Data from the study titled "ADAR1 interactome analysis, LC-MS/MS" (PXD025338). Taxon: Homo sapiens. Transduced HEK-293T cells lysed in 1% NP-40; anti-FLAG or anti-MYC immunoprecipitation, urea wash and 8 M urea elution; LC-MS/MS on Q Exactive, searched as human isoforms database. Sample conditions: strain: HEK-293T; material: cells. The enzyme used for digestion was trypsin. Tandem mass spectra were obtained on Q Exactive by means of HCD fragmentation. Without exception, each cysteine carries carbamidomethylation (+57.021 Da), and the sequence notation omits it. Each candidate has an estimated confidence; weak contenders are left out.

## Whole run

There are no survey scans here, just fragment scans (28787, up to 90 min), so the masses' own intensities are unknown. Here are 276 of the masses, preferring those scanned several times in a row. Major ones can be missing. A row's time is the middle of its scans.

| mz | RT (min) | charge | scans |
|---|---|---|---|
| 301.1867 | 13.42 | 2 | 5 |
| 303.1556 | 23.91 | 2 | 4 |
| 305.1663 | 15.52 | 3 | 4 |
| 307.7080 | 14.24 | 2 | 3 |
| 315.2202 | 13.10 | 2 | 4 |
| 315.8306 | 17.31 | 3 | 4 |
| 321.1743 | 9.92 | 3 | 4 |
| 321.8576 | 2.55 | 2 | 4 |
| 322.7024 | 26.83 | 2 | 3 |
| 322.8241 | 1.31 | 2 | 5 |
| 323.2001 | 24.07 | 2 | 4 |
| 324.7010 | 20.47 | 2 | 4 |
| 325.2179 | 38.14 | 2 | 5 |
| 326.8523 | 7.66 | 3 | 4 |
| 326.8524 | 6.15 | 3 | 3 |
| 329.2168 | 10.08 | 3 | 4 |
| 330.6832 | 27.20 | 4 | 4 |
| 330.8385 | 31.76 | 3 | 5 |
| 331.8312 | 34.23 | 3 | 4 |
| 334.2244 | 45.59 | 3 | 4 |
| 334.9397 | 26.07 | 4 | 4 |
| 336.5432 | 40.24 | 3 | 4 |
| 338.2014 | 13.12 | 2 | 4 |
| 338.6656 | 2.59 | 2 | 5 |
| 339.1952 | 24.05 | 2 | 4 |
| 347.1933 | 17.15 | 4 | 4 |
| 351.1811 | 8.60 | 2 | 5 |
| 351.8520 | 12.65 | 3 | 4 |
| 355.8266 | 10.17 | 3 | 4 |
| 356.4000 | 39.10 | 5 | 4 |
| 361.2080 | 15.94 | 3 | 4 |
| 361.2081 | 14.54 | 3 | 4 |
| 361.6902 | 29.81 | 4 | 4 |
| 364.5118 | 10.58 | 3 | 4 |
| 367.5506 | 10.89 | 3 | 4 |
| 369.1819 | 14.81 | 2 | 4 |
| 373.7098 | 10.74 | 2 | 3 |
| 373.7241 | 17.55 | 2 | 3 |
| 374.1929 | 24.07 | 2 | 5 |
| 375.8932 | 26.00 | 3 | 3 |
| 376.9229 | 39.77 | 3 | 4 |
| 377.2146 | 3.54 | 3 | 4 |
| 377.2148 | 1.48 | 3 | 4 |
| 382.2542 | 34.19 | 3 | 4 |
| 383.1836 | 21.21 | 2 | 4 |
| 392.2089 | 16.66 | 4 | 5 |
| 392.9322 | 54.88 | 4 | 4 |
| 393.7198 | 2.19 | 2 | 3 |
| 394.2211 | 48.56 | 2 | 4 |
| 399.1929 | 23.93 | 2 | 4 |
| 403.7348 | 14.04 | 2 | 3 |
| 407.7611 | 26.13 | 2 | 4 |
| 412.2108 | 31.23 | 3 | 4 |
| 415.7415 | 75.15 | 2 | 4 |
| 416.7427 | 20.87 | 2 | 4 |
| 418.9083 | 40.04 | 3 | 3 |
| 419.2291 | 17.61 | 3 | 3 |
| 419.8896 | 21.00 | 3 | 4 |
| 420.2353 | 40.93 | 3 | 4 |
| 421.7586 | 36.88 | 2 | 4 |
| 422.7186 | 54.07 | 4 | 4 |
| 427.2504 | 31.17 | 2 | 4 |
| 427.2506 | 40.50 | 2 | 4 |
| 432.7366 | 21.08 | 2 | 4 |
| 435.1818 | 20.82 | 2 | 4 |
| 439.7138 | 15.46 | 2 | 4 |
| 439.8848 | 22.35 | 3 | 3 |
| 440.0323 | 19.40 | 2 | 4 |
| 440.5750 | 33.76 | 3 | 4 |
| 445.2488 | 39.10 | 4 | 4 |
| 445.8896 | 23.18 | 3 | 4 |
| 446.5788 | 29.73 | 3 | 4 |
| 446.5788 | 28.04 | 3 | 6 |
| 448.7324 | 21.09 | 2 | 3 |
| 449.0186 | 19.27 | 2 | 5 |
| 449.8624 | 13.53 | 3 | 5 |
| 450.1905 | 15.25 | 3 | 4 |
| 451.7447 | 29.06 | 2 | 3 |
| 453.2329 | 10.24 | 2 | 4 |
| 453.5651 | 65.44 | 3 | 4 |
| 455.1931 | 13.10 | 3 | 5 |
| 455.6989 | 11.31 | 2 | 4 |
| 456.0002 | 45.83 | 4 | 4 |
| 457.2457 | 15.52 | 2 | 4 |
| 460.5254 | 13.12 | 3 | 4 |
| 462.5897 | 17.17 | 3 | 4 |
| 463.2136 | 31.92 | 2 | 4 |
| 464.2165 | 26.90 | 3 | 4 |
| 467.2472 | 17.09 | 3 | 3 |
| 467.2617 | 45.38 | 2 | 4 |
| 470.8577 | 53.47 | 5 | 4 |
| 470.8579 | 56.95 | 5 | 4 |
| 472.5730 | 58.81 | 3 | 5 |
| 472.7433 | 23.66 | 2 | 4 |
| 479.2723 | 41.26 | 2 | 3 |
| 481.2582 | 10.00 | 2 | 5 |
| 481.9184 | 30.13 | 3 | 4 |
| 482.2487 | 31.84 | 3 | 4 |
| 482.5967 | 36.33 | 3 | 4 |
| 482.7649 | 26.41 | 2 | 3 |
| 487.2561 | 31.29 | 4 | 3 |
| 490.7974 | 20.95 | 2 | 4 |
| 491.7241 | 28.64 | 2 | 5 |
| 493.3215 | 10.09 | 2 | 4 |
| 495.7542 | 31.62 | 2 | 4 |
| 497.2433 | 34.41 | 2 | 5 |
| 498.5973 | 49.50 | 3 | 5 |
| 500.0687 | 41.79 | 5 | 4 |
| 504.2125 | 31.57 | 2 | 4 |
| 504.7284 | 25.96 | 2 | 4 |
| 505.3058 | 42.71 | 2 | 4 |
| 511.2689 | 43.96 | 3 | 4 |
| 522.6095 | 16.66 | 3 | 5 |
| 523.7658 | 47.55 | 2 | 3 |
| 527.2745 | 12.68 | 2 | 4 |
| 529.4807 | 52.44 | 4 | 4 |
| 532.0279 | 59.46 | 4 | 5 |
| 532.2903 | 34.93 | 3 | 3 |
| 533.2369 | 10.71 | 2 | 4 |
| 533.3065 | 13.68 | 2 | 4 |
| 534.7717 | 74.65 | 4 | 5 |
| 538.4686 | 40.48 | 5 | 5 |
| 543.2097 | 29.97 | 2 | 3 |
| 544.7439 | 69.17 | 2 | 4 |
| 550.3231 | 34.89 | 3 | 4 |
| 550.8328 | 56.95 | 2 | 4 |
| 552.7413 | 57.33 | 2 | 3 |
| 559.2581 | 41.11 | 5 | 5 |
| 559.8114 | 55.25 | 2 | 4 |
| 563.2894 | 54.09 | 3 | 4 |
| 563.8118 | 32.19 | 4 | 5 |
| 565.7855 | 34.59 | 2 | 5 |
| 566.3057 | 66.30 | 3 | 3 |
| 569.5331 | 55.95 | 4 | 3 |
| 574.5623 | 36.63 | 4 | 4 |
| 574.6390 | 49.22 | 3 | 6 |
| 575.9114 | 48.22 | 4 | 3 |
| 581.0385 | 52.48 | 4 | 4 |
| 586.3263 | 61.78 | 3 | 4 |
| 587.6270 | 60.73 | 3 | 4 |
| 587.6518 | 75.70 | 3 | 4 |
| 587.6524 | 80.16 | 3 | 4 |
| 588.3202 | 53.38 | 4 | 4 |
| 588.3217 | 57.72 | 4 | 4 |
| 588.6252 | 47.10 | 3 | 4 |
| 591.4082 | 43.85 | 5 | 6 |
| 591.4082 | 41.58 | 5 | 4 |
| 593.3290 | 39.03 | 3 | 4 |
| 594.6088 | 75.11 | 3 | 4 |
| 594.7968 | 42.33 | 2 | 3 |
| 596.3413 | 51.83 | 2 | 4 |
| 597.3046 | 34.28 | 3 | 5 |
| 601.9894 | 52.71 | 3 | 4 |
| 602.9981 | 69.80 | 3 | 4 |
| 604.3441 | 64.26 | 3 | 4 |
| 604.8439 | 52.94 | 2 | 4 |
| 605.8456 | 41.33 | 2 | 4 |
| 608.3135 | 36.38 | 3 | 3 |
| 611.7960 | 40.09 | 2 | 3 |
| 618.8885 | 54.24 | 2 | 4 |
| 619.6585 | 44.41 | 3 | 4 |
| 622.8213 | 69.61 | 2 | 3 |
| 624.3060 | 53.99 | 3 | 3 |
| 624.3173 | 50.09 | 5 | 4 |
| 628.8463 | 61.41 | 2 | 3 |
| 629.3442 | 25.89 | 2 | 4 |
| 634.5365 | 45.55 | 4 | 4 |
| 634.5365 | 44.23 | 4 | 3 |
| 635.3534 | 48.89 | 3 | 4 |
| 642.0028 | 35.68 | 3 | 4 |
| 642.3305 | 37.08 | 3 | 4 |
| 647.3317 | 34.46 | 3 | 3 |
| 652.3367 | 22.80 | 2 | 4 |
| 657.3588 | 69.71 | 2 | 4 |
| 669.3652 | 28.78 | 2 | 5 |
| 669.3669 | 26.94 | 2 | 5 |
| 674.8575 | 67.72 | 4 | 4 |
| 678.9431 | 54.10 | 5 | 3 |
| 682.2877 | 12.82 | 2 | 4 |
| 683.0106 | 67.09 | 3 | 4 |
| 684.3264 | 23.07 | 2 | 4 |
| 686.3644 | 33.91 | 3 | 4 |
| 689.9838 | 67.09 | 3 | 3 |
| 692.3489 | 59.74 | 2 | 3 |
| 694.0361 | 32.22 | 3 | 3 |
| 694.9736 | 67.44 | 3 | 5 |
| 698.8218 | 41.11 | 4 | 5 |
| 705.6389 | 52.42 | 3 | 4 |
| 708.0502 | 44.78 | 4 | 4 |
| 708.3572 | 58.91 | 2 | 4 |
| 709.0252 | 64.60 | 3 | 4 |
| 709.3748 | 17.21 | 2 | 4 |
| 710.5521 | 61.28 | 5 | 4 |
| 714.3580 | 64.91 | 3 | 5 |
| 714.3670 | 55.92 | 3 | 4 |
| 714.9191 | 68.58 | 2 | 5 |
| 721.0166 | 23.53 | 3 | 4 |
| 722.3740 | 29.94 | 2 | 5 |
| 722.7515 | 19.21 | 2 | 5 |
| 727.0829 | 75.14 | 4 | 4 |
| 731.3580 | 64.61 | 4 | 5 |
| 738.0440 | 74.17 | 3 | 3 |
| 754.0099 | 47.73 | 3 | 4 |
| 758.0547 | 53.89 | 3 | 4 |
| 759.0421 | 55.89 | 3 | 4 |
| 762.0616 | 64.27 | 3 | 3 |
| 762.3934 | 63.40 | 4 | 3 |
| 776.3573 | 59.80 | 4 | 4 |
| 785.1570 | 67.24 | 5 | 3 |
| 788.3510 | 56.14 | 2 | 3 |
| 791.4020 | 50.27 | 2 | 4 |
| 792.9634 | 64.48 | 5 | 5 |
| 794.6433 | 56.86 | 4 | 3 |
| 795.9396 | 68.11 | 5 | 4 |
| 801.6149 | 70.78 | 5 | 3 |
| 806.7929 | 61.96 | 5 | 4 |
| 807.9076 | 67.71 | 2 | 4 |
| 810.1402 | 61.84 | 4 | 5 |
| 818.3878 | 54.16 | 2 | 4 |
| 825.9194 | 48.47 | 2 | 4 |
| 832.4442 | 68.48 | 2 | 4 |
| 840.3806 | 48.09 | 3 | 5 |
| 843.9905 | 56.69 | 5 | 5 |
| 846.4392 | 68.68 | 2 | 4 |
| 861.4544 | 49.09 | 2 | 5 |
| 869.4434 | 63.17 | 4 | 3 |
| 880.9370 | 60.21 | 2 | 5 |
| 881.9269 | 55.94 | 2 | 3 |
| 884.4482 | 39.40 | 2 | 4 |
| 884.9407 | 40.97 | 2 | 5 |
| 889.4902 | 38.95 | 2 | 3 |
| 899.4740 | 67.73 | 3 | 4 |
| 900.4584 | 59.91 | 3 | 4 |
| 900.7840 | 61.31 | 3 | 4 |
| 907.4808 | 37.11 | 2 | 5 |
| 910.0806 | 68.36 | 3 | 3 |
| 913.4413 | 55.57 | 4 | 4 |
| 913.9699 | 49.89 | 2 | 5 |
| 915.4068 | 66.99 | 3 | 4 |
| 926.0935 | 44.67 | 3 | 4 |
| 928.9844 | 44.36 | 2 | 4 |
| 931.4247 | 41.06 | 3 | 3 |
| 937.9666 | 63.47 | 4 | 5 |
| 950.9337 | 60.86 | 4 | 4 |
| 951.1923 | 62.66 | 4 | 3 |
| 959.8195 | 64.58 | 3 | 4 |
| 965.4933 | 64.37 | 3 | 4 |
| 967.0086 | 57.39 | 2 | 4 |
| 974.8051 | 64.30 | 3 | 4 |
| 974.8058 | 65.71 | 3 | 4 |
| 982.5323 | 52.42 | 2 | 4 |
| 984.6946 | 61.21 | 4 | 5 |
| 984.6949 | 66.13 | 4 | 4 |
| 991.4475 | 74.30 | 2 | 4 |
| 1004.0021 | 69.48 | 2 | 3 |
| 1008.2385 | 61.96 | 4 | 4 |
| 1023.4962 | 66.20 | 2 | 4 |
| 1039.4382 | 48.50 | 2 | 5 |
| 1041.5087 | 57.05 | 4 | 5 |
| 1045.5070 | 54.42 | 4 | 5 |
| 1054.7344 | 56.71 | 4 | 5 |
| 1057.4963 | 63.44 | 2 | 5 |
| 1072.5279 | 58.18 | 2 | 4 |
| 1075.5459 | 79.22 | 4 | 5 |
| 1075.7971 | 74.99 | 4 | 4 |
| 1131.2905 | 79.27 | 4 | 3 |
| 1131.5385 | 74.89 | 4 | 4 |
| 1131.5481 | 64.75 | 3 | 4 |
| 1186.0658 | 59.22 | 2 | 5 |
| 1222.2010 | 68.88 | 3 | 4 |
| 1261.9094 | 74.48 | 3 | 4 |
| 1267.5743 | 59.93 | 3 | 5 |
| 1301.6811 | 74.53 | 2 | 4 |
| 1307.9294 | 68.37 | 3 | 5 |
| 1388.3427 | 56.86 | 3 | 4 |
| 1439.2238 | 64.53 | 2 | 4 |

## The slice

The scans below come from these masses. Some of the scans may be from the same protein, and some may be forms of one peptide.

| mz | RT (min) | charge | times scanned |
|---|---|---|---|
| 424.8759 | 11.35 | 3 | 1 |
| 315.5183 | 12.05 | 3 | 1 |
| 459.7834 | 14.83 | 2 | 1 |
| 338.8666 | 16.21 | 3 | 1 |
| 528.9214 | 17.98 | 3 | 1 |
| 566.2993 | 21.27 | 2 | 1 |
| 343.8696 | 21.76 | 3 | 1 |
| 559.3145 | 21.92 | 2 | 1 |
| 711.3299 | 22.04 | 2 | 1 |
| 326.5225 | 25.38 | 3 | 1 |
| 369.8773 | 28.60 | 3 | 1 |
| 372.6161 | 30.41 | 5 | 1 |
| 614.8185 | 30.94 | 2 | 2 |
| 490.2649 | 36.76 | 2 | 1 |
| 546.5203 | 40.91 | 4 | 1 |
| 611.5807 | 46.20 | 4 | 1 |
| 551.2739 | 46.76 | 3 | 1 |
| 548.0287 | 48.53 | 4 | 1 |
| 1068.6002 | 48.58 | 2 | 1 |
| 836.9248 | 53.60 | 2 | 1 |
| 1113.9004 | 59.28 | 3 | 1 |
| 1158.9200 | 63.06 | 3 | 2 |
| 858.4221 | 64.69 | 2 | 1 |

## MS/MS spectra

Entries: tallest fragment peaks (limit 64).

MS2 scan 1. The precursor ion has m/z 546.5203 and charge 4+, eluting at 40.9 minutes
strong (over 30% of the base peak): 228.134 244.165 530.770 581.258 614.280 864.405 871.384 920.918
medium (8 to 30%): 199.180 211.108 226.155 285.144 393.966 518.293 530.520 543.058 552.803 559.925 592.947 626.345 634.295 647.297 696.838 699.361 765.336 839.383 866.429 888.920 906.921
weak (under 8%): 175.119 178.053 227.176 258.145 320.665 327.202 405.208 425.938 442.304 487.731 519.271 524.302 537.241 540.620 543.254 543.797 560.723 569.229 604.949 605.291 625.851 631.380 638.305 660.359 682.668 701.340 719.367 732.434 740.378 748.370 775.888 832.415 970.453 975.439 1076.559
Assigned peaks:
244.165	y2
581.258	b14^3
920.918	b15^2
871.384	b14^2
614.280	b15^3
530.770	prec-CH4SO^4 isotope
530.520	prec-CH4SO^4
226.155	y2-H2O
647.297	b16^3
775.888	y13^2
660.359	y11^2
682.668	y17^3
970.453	b16^2
442.304	y4
740.378	y12^2
560.723	b9-NH3^2
569.229	b9^2
Assignment: HGKYM[+15.9949]ACCLLYRGDVVPK
Probability: 90%
From: Tubulin alpha-1B chain (TUBA1B, P68363) (or a close relative)

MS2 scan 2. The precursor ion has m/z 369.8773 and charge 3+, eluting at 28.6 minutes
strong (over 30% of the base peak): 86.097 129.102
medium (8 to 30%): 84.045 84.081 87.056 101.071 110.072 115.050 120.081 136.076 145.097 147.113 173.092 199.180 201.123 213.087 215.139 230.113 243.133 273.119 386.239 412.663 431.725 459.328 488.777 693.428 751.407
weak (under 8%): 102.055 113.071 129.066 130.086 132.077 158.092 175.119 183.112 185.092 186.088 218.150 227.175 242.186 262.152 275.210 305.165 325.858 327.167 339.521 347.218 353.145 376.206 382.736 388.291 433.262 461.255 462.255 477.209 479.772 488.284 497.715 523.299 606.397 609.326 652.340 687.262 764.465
Assigned peaks:
86.097	imm. L/I
129.102	y1-H2O
120.081	imm. F
101.071	imm. Q
115.050	b2
84.081	imm. K-NH3
87.056	a2
693.428	y6
147.113	y1
488.777	y9-NH3^2
459.328	y4
84.045	imm. Q-NH3
433.262	y8^2
130.086	y1-NH3
606.397	y5
382.736	y7^2
347.218	y6^2
388.291	y3
275.210	y2
488.284	y9-H2O^2
764.465	y7
Assignment: GGQTASFALKK
Probability: 99%
From: GTP-binding protein 1 (GTPBP1, O00178)

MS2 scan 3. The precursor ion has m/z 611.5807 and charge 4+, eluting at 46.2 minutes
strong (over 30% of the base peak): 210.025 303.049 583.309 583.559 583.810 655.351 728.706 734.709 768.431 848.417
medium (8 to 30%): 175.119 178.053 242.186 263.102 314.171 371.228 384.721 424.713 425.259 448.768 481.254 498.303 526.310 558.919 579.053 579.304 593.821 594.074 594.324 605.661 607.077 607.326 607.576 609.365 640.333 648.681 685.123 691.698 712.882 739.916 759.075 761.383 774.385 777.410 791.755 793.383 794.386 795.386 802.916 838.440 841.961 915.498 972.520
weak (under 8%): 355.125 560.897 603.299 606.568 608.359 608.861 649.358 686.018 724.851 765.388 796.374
Assigned peaks: -
Assignment: no confident match

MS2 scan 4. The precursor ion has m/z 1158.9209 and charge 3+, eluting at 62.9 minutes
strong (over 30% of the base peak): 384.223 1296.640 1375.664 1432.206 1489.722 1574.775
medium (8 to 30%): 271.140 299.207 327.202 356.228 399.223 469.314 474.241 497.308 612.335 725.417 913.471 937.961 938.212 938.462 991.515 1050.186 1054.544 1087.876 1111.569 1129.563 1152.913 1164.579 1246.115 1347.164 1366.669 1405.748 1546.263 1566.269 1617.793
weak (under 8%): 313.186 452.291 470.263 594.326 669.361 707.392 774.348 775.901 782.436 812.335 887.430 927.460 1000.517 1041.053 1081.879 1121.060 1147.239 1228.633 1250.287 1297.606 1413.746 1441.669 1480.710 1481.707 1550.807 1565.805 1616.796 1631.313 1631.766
Assigned peaks:
1375.664	y25^2
1574.775	y29^2
1489.722	y27^2
1432.206	y26^2
384.223	b5
1296.640	y23^2
1246.115	y22^2
612.335	b7
1347.164	y24^2
1164.579	y21^2
299.207	a4
1087.876	y30^3
474.241	y4
1546.263	y28^2
991.515	y18^2
497.308	b6
327.202	b4
469.314	a6
1152.913	prec-H2O^3
725.417	b8
913.471	y16^2
1566.269	y29-NH3^2
356.228	a5
1129.563	y10
399.223	int. IGID
1366.669	y25-H2O^2
774.348	y7
1121.060	y20^2
887.430	y8
1480.710	y27-H2O^2
1041.053	y19^2
1413.746	y13
1631.313	y30^2
313.186	int. AAIG
594.326	b7-H2O
1228.633	y11
1000.517	y9
782.436	b9
775.901	y14^2
1550.807	y14
Assignment: AAAIGIDLGTTYSCVGVFQHGKVEIIANDQGNR
Probability: 99%
From: Heat shock 70 kDa protein 1A (HSPA1A, P0DMV8)

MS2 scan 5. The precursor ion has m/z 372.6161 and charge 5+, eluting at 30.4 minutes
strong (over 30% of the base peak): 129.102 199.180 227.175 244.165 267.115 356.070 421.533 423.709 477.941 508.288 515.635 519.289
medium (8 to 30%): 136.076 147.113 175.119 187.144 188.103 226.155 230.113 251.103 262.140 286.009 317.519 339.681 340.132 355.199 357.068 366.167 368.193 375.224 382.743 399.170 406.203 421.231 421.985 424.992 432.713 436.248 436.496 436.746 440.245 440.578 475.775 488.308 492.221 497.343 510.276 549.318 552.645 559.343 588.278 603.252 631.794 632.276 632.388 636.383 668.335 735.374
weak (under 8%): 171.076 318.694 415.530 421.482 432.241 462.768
Assigned peaks:
477.941	y12^3
515.635	y13^3
508.288	y4
549.318	y14^3
382.743	y6^2
175.119	y1
636.383	y5
317.519	y8^3
475.775	y8^2
440.578	y11^3 isotope
440.245	y11^3
136.076	imm. Y
318.694	y5^2
Assignment: VNTLIRPDGEKKAYVR
Probability: 99%
From: Large ribosomal subunit protein uL23 (RPL23A, P62750)

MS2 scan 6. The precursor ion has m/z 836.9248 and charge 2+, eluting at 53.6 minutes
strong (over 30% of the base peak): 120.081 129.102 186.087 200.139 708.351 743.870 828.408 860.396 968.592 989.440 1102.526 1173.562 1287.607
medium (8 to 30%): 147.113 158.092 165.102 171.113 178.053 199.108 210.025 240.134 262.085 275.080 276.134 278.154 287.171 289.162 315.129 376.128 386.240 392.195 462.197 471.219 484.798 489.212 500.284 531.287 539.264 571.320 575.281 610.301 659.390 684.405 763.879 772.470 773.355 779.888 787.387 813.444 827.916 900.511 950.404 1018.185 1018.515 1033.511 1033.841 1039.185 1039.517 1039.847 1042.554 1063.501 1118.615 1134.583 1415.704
Assigned peaks:
1287.607	y11
129.102	y1-H2O
1102.526	y9
1173.562	y10
989.440	y8
120.081	imm. F
860.396	y7
828.408	prec-NH3^2
200.139	int. AK
708.351	y12^2
743.870	y13^2
186.087	int. NA
787.387	y14^2
827.916	prec-H2O^2
392.195	y3
539.264	y4
500.284	b5
571.320	b6
610.301	y5
158.092	int. NA-CO
813.444	b8
278.154	y2
1134.583	b11
684.405	b7
147.113	y1
386.240	b4
240.134	b3-H2O
1415.704	y12
287.171	int. SAK
763.879	b14^2
Assignment: VSAKNALESYAFNMK
Probability: 99%
From: Heat shock 70 kDa protein 1A (HSPA1A, P0DMV8)

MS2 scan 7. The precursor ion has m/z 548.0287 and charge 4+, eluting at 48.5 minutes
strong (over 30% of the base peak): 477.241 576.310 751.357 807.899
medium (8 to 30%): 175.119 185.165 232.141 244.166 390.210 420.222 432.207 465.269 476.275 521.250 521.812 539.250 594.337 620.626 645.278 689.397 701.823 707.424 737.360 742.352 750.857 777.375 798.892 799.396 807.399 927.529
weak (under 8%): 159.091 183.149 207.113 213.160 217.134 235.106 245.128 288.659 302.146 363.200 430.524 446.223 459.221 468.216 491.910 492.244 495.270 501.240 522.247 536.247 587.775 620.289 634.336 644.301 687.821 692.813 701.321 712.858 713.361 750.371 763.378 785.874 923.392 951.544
Assigned peaks:
477.241	y5
576.310	y6
420.222	y4
750.857	b13^2
175.119	y1
742.352	b13-NH3^2
689.397	y7
799.396	b14-NH3^2 isotope
798.892	b14-NH3^2
807.399	b14^2
923.392	b8
701.321	b12^2
288.659	y6^2
692.813	b12-NH3^2
363.200	y3
Assignment: DAKLDKAQIHDLVLVGGSTR with an iron(III) ion in place of three protons (+52.911 Da) (unlocalised)
Probability: 40%
Alternative assignments: something else (confidence 60%)
From: Heat shock 70 kDa protein 1A (HSPA1A, P0DMV8), if the peptide is right

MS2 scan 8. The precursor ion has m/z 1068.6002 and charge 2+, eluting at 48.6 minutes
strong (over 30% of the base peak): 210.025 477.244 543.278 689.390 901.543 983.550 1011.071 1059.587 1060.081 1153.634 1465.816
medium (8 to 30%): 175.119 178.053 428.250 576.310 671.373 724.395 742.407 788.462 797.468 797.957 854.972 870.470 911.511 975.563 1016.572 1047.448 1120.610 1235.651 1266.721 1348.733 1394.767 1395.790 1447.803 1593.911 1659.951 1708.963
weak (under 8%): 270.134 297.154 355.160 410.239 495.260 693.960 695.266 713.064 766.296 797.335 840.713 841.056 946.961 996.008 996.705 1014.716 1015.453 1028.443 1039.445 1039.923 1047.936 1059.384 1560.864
Assigned peaks:
1060.081	prec-NH3^2
1153.634	y11
477.244	y5
1011.071	y19^2
1059.587	prec-H2O^2
1465.816	y14
983.550	b9
901.543	y9
543.278	b5
689.390	y7
1593.911	y15
1394.767	y13
742.407	b7
1235.651	b11
797.468	y15^2
1659.951	b15
428.250	b4
1016.572	y10
671.373	b6
1266.721	y12
870.470	b8
1447.803	b13
576.310	y6
975.563	y18^2
1120.610	b10
788.462	y8
911.511	y17^2
1708.963	y16
175.119	y1
1348.733	b12
854.972	y16^2
724.395	b13^2
1560.864	b14
410.239	b4-H2O
297.154	b3-H2O
Assignment: DAKLDKAQIHDLVLVGGSTR
Probability: 90%
From: Heat shock 70 kDa protein 1A (HSPA1A, P0DMV8)

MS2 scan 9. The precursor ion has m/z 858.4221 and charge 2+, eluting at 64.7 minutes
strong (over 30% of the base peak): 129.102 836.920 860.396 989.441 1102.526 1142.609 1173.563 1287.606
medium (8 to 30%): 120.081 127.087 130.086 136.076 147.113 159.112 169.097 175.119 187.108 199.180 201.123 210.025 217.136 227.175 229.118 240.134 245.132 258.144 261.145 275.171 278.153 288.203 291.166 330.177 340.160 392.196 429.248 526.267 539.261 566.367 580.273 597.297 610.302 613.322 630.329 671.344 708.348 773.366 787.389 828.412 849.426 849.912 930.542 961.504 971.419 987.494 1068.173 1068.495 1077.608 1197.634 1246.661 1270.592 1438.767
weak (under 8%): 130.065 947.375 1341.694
Against scan 6, the neutral mass is about 42.99 Da heavier. Shared peaks include scan 6's y3, y4, y5, y7, y8, y9, y10 and y11.
Assigned peaks:
1287.606	y11
1102.526	y9
989.441	y8
860.396	y7
1173.563	y10
129.102	y1-H2O
136.076	imm. Y
610.302	y5
120.081	imm. F
539.261	y4
392.196	y3
597.297	b6-NH3
773.366	y6
147.113	y1
849.426	prec-H2O^2
240.134	b3-H2O
258.144	b3
278.153	y2
169.097	b2-H2O
971.419	y8-H2O
429.248	b4
130.086	y1-NH3
849.912	prec-NH3^2
187.108	b2
526.267	b5-NH3
159.112	a2
330.177	int. SAK[+43.0058]
Assignment: VSAK[+43.0058]NALESYAFNMK
Probability: 90%
From: Heat shock 70 kDa protein 1A (HSPA1A, P0DMV8)

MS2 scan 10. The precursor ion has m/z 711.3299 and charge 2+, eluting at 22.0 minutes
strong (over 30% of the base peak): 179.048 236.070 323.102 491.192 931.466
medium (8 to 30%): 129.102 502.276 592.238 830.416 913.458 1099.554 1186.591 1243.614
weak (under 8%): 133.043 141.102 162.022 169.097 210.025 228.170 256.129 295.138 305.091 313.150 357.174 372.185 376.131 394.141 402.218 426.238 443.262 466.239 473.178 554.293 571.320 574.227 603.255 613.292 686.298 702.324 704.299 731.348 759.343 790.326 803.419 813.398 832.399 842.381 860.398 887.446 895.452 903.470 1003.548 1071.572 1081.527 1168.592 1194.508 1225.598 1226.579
Assigned peaks:
491.192	y5
179.048	y1
931.466	b9
236.070	y2
323.102	y3
592.238	y6
1099.554	b11
830.416	b8
913.458	b9-H2O
1186.591	b12
1243.614	b13
571.320	b6
473.178	y5-H2O
133.043	imm. C(cam)
256.129	int. PAS
1168.592	b12-H2O
313.150	int. PASG
731.348	b7
169.097	int. PA
394.141	y4
466.239	b9^2
228.170	b2
141.102	int. PA-CO
702.324	prec-H2O^2
305.091	y3-H2O
443.262	b4
554.293	b6-NH3
574.227	y6-H2O
1225.598	b13-H2O
813.398	b8-NH3
903.470	a9
1226.579	b13-NH3
426.238	b4-NH3
357.174	b7-H2O^2
376.131	y4-H2O
Assignment: VKSQGACVTPASGC
Probability: 90%
Alternative assignments: KVSQGACVTPASGC (confidence 5%)
From: GTP-binding protein 1 (GTPBP1, O00178)

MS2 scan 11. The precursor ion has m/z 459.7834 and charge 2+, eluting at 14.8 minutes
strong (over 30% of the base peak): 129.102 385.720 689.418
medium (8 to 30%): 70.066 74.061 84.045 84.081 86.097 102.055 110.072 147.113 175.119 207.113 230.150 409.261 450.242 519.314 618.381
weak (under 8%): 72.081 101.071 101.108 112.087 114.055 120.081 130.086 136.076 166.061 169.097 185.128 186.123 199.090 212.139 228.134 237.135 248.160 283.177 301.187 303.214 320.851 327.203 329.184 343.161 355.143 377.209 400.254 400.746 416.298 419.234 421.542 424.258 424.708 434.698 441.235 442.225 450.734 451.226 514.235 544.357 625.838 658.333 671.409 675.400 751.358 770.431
Assigned peaks:
129.102	y1-H2O
689.418	y7
84.081	imm. K-NH3
230.150	b2
618.381	y6
519.314	y5
86.097	imm. L/I
147.113	y1
409.261	y8^2
74.061	a1
72.081	imm. V
212.139	b2-H2O
301.187	b3
248.160	y2
130.086	y1-NH3
671.409	b7
228.134	int. AVG
400.746	y8-NH3^2
283.177	b3-H2O
327.203	b7-H2O^2
400.254	b4
329.184	int. AVGT
101.108	imm. K
Assignment: TKAVGTITK
Probability: 99%
From: GTP-binding protein 1 (GTPBP1, O00178)

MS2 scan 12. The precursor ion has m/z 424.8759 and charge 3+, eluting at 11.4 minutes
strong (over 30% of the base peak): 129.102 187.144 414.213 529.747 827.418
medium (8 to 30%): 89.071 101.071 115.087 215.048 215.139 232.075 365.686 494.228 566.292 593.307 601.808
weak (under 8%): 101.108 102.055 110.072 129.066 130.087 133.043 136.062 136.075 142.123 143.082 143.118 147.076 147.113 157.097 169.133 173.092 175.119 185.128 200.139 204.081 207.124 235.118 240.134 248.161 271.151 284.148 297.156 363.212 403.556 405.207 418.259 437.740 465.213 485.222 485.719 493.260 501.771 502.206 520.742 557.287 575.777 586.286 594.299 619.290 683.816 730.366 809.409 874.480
Assigned peaks:
187.144	a2
529.747	y9^2
414.213	y7^2
827.418	y7
129.102	y1-H2O
232.075	int. AC
215.139	b2
494.228	y8^2
593.307	y5
365.686	y6^2
586.286	y10^2
204.081	int. AC-CO
147.113	y1
110.072	imm. H
465.213	y4
235.118	int. PH
130.087	y1-NH3
730.366	y6
133.043	imm. C(cam)
297.156	y5^2
405.207	y7-H2O^2
520.742	y9-H2O^2
485.719	y8-NH3^2
809.409	y7-H2O
185.128	int. IA
363.212	int. PHK
248.161	y2
485.222	y8-H2O^2
101.108	imm. K
207.124	int. PH-CO
Assignment: TIACPHKGCTK
Probability: 90%
From: Transcriptional repressor protein YY1 (YY1, P25490)

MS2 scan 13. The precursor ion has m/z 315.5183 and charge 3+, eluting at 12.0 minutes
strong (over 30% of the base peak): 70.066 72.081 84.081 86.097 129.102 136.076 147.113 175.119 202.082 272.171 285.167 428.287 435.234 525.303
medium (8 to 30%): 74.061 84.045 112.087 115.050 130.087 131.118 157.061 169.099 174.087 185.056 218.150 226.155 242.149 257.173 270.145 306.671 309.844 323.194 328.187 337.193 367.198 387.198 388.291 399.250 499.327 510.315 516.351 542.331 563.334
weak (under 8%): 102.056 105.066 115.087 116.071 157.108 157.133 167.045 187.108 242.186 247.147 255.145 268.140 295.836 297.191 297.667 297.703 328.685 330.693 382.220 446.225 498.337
Assigned peaks:
70.066	imm. P
272.171	y2
435.234	y3
285.167	b2
84.081	imm. K-NH3
175.119	y1
136.076	imm. Y
510.315	b4
337.193	b5^2
328.187	b5-H2O^2
112.087	imm. R-NH3
84.045	imm. Q-NH3
257.173	a2
563.334	y4
309.844	prec-NH3^3
247.147	b4-NH3^2
157.108	y1-H2O
382.220	b3
255.145	y2-NH3
268.140	b2-NH3
330.693	y5^2
Assignment: RQPKYPR
Probability: 99%
From: Large ribosomal subunit protein uL23 (RPL23A, P62750)

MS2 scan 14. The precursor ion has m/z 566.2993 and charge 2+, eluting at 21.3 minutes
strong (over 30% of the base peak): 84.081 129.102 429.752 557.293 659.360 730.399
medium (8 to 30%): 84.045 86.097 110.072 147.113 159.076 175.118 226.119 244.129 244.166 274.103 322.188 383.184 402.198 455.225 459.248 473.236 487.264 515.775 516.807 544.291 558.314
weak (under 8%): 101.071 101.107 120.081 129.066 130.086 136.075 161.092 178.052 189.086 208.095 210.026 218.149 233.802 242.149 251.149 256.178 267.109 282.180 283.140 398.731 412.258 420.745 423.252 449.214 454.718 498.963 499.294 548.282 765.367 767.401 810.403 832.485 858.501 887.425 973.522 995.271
Assigned peaks:
730.399	y6
659.360	y5
84.081	imm. K-NH3
429.752	y7^2
557.293	prec-H2O^2
175.118	y1
459.248	y3
515.775	y9^2
487.264	y8^2
473.236	b5
558.314	y4
110.072	imm. H
244.129	int. DK
322.188	y2
159.076	b2
274.103	b3
455.225	b5-H2O
402.198	b4
858.501	y7
973.522	y8
120.081	imm. F
810.403	b8
101.107	imm. K
420.745	y7-H2O^2
Assignment: TGDKATVHFR
Probability: 99%
From: GTP-binding protein 1 (GTPBP1, O00178)

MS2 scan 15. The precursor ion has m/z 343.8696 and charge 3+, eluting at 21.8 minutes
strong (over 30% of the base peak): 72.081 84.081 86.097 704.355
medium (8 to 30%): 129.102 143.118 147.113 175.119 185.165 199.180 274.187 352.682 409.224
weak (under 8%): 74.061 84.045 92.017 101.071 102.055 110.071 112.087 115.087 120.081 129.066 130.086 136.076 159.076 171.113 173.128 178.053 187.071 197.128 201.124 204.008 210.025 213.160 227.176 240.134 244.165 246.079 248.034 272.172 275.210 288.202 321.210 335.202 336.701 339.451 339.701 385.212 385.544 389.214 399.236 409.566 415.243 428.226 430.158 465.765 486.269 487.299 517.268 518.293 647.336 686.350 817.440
Assigned peaks: -
Assignment: no peptide assigned

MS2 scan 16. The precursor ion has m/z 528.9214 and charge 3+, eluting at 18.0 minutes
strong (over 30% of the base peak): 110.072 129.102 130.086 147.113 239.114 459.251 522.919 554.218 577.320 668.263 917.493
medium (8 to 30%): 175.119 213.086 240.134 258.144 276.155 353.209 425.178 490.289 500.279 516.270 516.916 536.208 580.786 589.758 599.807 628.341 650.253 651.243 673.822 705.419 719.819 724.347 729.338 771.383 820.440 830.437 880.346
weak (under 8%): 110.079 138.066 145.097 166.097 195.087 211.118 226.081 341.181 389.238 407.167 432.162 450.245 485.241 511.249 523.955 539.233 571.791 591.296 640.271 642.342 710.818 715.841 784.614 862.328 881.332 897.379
Assigned peaks:
522.919	prec-H2O^3
110.072	imm. H
129.102	y1-H2O
147.113	y1
459.251	y8^2
668.263	b6
577.320	y5
130.086	y1-NH3
239.114	b2
917.493	y8
554.218	b5
724.347	y13^2
258.144	y2-H2O
425.178	b4
673.822	y12^2
705.419	y6
650.253	b6-H2O
276.155	y2
213.086	int. PD
820.440	y7
536.208	b5-H2O
880.346	b8
516.270	y9^2
589.758	b11-H2O^2
490.289	y4
719.819	b13^2
580.786	y10^2
651.243	b6-NH3
353.209	y6^2
642.342	int. PDKSTL
432.162	b8-NH3^2
450.245	y8-H2O^2
407.167	b4-H2O
571.791	y10-H2O^2
862.328	b8-H2O
710.818	b13-H2O^2
539.233	b10-H2O^2
211.118	a2
640.271	a6
341.181	int. PDK
389.238	y3
715.841	y13-NH3^2
Assignment: HTADENPDKSTLEK
Probability: 99%
From: Protein ECT2 (ECT2, Q9H8V3)

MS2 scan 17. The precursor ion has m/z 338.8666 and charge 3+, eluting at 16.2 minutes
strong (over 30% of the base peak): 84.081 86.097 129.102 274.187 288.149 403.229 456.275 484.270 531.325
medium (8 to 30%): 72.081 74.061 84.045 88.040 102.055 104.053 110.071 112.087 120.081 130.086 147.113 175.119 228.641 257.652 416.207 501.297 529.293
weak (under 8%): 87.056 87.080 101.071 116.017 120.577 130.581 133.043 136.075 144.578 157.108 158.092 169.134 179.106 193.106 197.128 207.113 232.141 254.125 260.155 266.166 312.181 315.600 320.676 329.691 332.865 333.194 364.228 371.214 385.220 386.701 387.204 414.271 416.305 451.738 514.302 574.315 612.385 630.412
Assigned peaks:
288.149	b2
403.229	y3
84.081	imm. K-NH3
531.325	y4
456.275	a4
484.270	b4
274.187	y2
175.119	y1
84.045	imm. E-H2O
72.081	imm. V
102.055	imm. E
104.053	imm. M
257.652	y4-NH3^2
112.087	imm. R-NH3
266.166	y4^2
385.220	y3-H2O
333.194	prec-NH3^3
144.578	b2^2
332.865	prec-H2O^3
158.092	y1-NH3
197.128	int. PV
169.134	int. PV-CO
157.108	y1-H2O
260.155	a2
193.106	b3^2
514.302	y4-NH3
612.385	y5-H2O
364.228	y6^2
Assignment: RMPVKEVR
Probability: 99%
From: GTP-binding protein 1 (GTPBP1, O00178)

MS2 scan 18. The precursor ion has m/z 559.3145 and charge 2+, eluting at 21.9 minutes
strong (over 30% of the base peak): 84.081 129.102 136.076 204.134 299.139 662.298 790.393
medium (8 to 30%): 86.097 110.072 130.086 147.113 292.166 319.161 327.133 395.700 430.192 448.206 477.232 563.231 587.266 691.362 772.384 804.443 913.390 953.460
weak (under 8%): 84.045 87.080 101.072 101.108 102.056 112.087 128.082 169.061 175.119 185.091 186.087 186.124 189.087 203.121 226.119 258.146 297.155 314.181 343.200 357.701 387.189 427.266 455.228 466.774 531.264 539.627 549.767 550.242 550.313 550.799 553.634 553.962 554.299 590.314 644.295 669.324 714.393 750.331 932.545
Assigned peaks:
129.102	y1-H2O
84.081	imm. K-NH3
477.232	y4
147.113	y1
691.362	y6
804.443	y7
86.097	imm. L/I
130.086	y1-NH3
550.799	prec-NH3^2
466.774	y8^2
427.266	b4
297.155	b3-NH3
590.314	y5
314.181	b3
186.087	b2
550.313	prec-H2O^2
932.545	y8
169.061	b2-NH3
101.108	imm. K
Assignment: ANKITITNDK
Probability: 99%
From: Heat shock 70 kDa protein 1A (HSPA1A, P0DMV8) (or a close relative)

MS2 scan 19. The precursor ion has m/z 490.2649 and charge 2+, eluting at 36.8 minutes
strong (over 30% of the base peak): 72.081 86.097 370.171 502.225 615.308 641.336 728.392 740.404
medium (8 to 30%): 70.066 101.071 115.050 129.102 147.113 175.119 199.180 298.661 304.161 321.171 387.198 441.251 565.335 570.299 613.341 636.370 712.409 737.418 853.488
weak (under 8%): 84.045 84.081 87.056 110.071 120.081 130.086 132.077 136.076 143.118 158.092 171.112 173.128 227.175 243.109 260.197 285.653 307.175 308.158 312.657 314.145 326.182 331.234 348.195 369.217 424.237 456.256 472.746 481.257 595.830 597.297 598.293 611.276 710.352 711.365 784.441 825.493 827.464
Compared with scan 2, this peptide measures about 128.09 Da lighter. Shared peaks include that scan's b2 and y1. Shifted by that mass, divided by the ion's charge: scan 2's y3 to 260.197 (y2 here), y4 to 331.234 (y3 here), y6 to 565.335 (y5 here), y7 to 636.370 (y6 here), y8^2 to 369.217 (y7^2 here).
Assigned peaks:
86.097	imm. L/I
502.225	b6
737.418	y7
101.071	imm. Q
636.370	y6
129.102	y1-H2O
115.050	b2
147.113	y1
565.335	y5
84.081	imm. K-NH3
87.056	a2
424.237	y8-H2O^2
243.109	b3
84.045	imm. Q-NH3
481.257	prec-H2O^2
260.197	y2
331.234	y3
120.081	imm. F
130.086	y1-NH3
369.217	y7^2
Assignment: GGQTASFALK
Probability: 99%
From: GTP-binding protein 1 (GTPBP1, O00178)

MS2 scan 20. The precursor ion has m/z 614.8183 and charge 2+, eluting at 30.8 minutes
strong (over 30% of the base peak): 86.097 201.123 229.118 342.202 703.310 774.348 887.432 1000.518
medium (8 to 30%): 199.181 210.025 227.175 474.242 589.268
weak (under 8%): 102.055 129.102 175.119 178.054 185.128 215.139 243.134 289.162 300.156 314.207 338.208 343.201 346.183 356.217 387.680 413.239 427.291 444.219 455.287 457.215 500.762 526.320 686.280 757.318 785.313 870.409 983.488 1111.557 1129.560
Assigned peaks:
229.118	b2
774.348	y7
887.432	y8
342.202	b3
1000.518	y9
703.310	y6
201.123	a2
86.097	imm. L/I
474.242	y4
199.181	int. II-CO
227.175	int. II
589.268	y5
757.318	y7-NH3
346.183	y3
455.287	b4
500.762	y9^2
1129.560	y10
444.219	y8^2
243.134	int. EI
870.409	y8-NH3
102.055	imm. E
314.207	a3
175.119	y1
686.280	y6-NH3
215.139	int. EI-CO
427.291	a4
356.217	int. EII
457.215	y4-NH3
983.488	y9-NH3
338.208	int. EII-H2O
526.320	b5
387.680	y7^2
1111.557	y10-H2O
289.162	y2
185.128	int. IA
Assignment: VEIIANDQGNR
Probability: 50%
Alternative assignments: VEILANDQGNR (confidence 50%)
From: Heat shock 70 kDa protein 1A (HSPA1A, P0DMV8) (or a close relative)

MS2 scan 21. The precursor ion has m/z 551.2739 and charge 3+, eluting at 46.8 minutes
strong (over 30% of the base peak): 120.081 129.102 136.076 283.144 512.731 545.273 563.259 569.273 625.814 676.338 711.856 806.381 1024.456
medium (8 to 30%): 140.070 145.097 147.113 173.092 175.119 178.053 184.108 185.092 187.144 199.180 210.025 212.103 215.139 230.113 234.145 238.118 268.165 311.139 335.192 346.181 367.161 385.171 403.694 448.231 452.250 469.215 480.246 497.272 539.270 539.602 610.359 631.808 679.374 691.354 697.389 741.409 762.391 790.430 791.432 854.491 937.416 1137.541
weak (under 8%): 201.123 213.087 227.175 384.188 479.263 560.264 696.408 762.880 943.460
Assigned peaks:
545.273	prec-H2O^3
569.273	y9^2
512.731	y8^2
1024.456	y8
625.814	y10^2
806.381	y6
711.856	y12^2
563.259	y4
676.338	y11^2
691.354	y5
385.171	b4-NH3
937.416	y7
187.144	int. TI-CO
497.272	b5-H2O
448.231	y3
469.215	y7^2
1137.541	y9
175.119	y1
346.181	y5^2
212.103	b2-H2O
145.097	int. TA-CO
215.139	int. TI
199.180	int. IL-CO
403.694	y6^2
610.359	b6-H2O
697.389	b7-H2O
230.113	b2
173.092	int. TA
227.175	int. IL
201.123	int. LS
560.264	y9-H2O^2
213.087	b2-NH3
384.188	b4-H2O
943.460	b9-H2O
Assignment: QTATILSMDKDCLR
Probability: 99%
From: GTP-binding protein 1 (GTPBP1, O00178)

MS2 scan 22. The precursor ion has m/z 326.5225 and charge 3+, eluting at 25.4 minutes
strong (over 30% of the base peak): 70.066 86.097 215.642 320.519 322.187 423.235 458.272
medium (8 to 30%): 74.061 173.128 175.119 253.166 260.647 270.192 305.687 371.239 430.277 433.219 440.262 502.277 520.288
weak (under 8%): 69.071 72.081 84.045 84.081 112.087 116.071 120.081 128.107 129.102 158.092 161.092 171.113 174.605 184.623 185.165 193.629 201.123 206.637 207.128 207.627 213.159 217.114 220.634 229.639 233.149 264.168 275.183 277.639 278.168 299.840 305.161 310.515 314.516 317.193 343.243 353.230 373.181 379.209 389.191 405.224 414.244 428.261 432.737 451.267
Assigned peaks:
70.066	imm. P
458.272	b4
86.097	imm. L/I
320.519	prec-H2O^3
322.187	y2
423.235	y3
502.277	y4-H2O
520.288	y4
175.119	y1
260.647	y4^2
430.277	a4
253.166	b2-NH3
371.239	b3
270.192	b2
74.061	imm. T
440.262	b4-H2O
120.081	imm. F
432.737	y7^2
405.224	y3-H2O
158.092	y1-NH3
220.634	b4-H2O^2
305.161	y2-NH3
229.639	b4^2
343.243	a3
112.087	imm. R-NH3
278.168	b5^2
353.230	b3-H2O
Assignment: IRTSPTFR
Probability: 99%
From: Large ribosomal subunit protein uL23 (RPL23A, P62750)

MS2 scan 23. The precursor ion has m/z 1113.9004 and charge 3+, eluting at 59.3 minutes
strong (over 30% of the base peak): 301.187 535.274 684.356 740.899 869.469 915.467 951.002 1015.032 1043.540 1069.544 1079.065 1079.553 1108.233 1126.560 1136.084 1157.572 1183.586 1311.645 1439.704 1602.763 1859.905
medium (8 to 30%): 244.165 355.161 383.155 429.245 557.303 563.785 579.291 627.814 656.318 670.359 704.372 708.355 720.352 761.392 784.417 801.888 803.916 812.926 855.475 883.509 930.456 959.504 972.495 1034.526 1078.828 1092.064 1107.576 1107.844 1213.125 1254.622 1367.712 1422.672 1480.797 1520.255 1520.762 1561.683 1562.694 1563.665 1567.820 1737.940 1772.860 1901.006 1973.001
Assigned peaks:
1183.586	y14
1069.544	y12
1311.645	y16
1136.084	b21^2
1126.560	y13
869.469	b15^2
1015.032	b17^2
1602.763	y18
1108.233	prec-NH3^3
915.467	y10
684.356	b11^2
1439.704	y17
740.899	b12^2
535.274	y12^2
1079.065	b19^2
951.002	b16^2
1859.905	y21
1157.572	b9
301.187	y3
1043.540	b8
1254.622	b10
557.303	y6
1480.797	b12
627.814	b10^2
1107.576	b20^2
801.888	y18^2
812.926	b14^2
1737.940	b15
1520.762	b30^2 isotope
563.785	y13^2
720.352	y17^2
1367.712	b11
656.318	y16^2
1092.064	y24^2
1973.001	y22
1772.860	y20
883.509	b7
1901.006	b16
579.291	b9^2
1422.672	y17-NH3
1213.125	b23^2
1567.820	b13
761.392	y8
704.372	y7
1034.526	b18-H2O^2
429.245	y4
972.495	y11
244.165	y2
930.456	y21^2
1520.255	b30^2
803.916	b14-H2O^2
Assignment: RKELEQVCNPIISGLYQGAGGPGPGGFGAQGPK
Probability: 98%
From: Heat shock 70 kDa protein 1A (HSPA1A, P0DMV8)

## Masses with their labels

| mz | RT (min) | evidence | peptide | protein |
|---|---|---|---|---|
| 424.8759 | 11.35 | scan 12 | TIACPHKGCTK | YY1 |
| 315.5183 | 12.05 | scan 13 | RQPKYPR | RPL23A |
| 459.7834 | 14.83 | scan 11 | TKAVGTITK | GTPBP1 |
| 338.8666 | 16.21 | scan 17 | RMPVKEVR | GTPBP1 |
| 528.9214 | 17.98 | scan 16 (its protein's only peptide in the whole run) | HTADENPDKSTLEK | ECT2 (rests on one peptide) |
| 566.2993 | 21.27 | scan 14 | TGDKATVHFR | GTPBP1 |
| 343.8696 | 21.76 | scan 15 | unknown | - |
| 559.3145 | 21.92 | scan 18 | ANKITITNDK | HSPA1A (or a close relative) |
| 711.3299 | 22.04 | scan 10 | VKSQGACVTPASGC | GTPBP1 |
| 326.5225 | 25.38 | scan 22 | IRTSPTFR | RPL23A |
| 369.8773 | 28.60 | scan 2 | GGQTASFALKK | GTPBP1 |
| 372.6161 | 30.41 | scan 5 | VNTLIRPDGEKKAYVR | RPL23A |
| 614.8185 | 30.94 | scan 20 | VEIIANDQGNR (I or L uncertain) | HSPA1A (or a close relative) |
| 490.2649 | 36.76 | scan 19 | GGQTASFALK | GTPBP1 |
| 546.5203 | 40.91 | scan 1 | HGKYM[+15.9949]ACCLLYRGDVVPK | TUBA1B (or a close relative) |
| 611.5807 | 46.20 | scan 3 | unknown | - |
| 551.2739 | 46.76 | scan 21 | QTATILSMDKDCLR | GTPBP1 |
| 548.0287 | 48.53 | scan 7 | DAKLDKAQIHDLVLVGGSTR plus an iron(III) ion in place of three protons (+52.911 Da), site not determined (only a guess) | HSPA1A, if the peptide is right |
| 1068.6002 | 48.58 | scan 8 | DAKLDKAQIHDLVLVGGSTR | HSPA1A |
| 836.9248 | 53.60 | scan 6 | VSAKNALESYAFNMK | HSPA1A |
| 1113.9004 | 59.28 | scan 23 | RKELEQVCNPIISGLYQGAGGPGPGGFGAQGPK | HSPA1A |
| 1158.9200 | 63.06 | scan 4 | AAAIGIDLGTTYSCVGVFQHGKVEIIANDQGNR | HSPA1A |
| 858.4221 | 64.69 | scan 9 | VSAK[+43.0058]NALESYAFNMK | HSPA1A |

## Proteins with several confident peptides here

- Scans 2, 10, 11, 14, 17, 19 and 21: 7 peptides of GTP-binding protein 1 (GTPBP1, O00178). These scans cover residues 449-467, 520-543, 564-572 and 656-669 of its 669 residues.
- Scans 4, 6, 8, 9, 18, 20 and 23: 6 peptides of Heat shock 70 kDa protein 1A (HSPA1A, P0DMV8). These scans cover residues 4-36, 323-342, 498-507, 536-550 and 596-628 of its 641 residues. 2 of the peptides could also come from a close relative. Scan 7 may belong here too.
- Scans 5, 13 and 22: 3 peptides of Large ribosomal subunit protein uL23 (RPL23A, P62750). These scans cover residues 40-47, 56-62 and 124-139 of its 156 residues.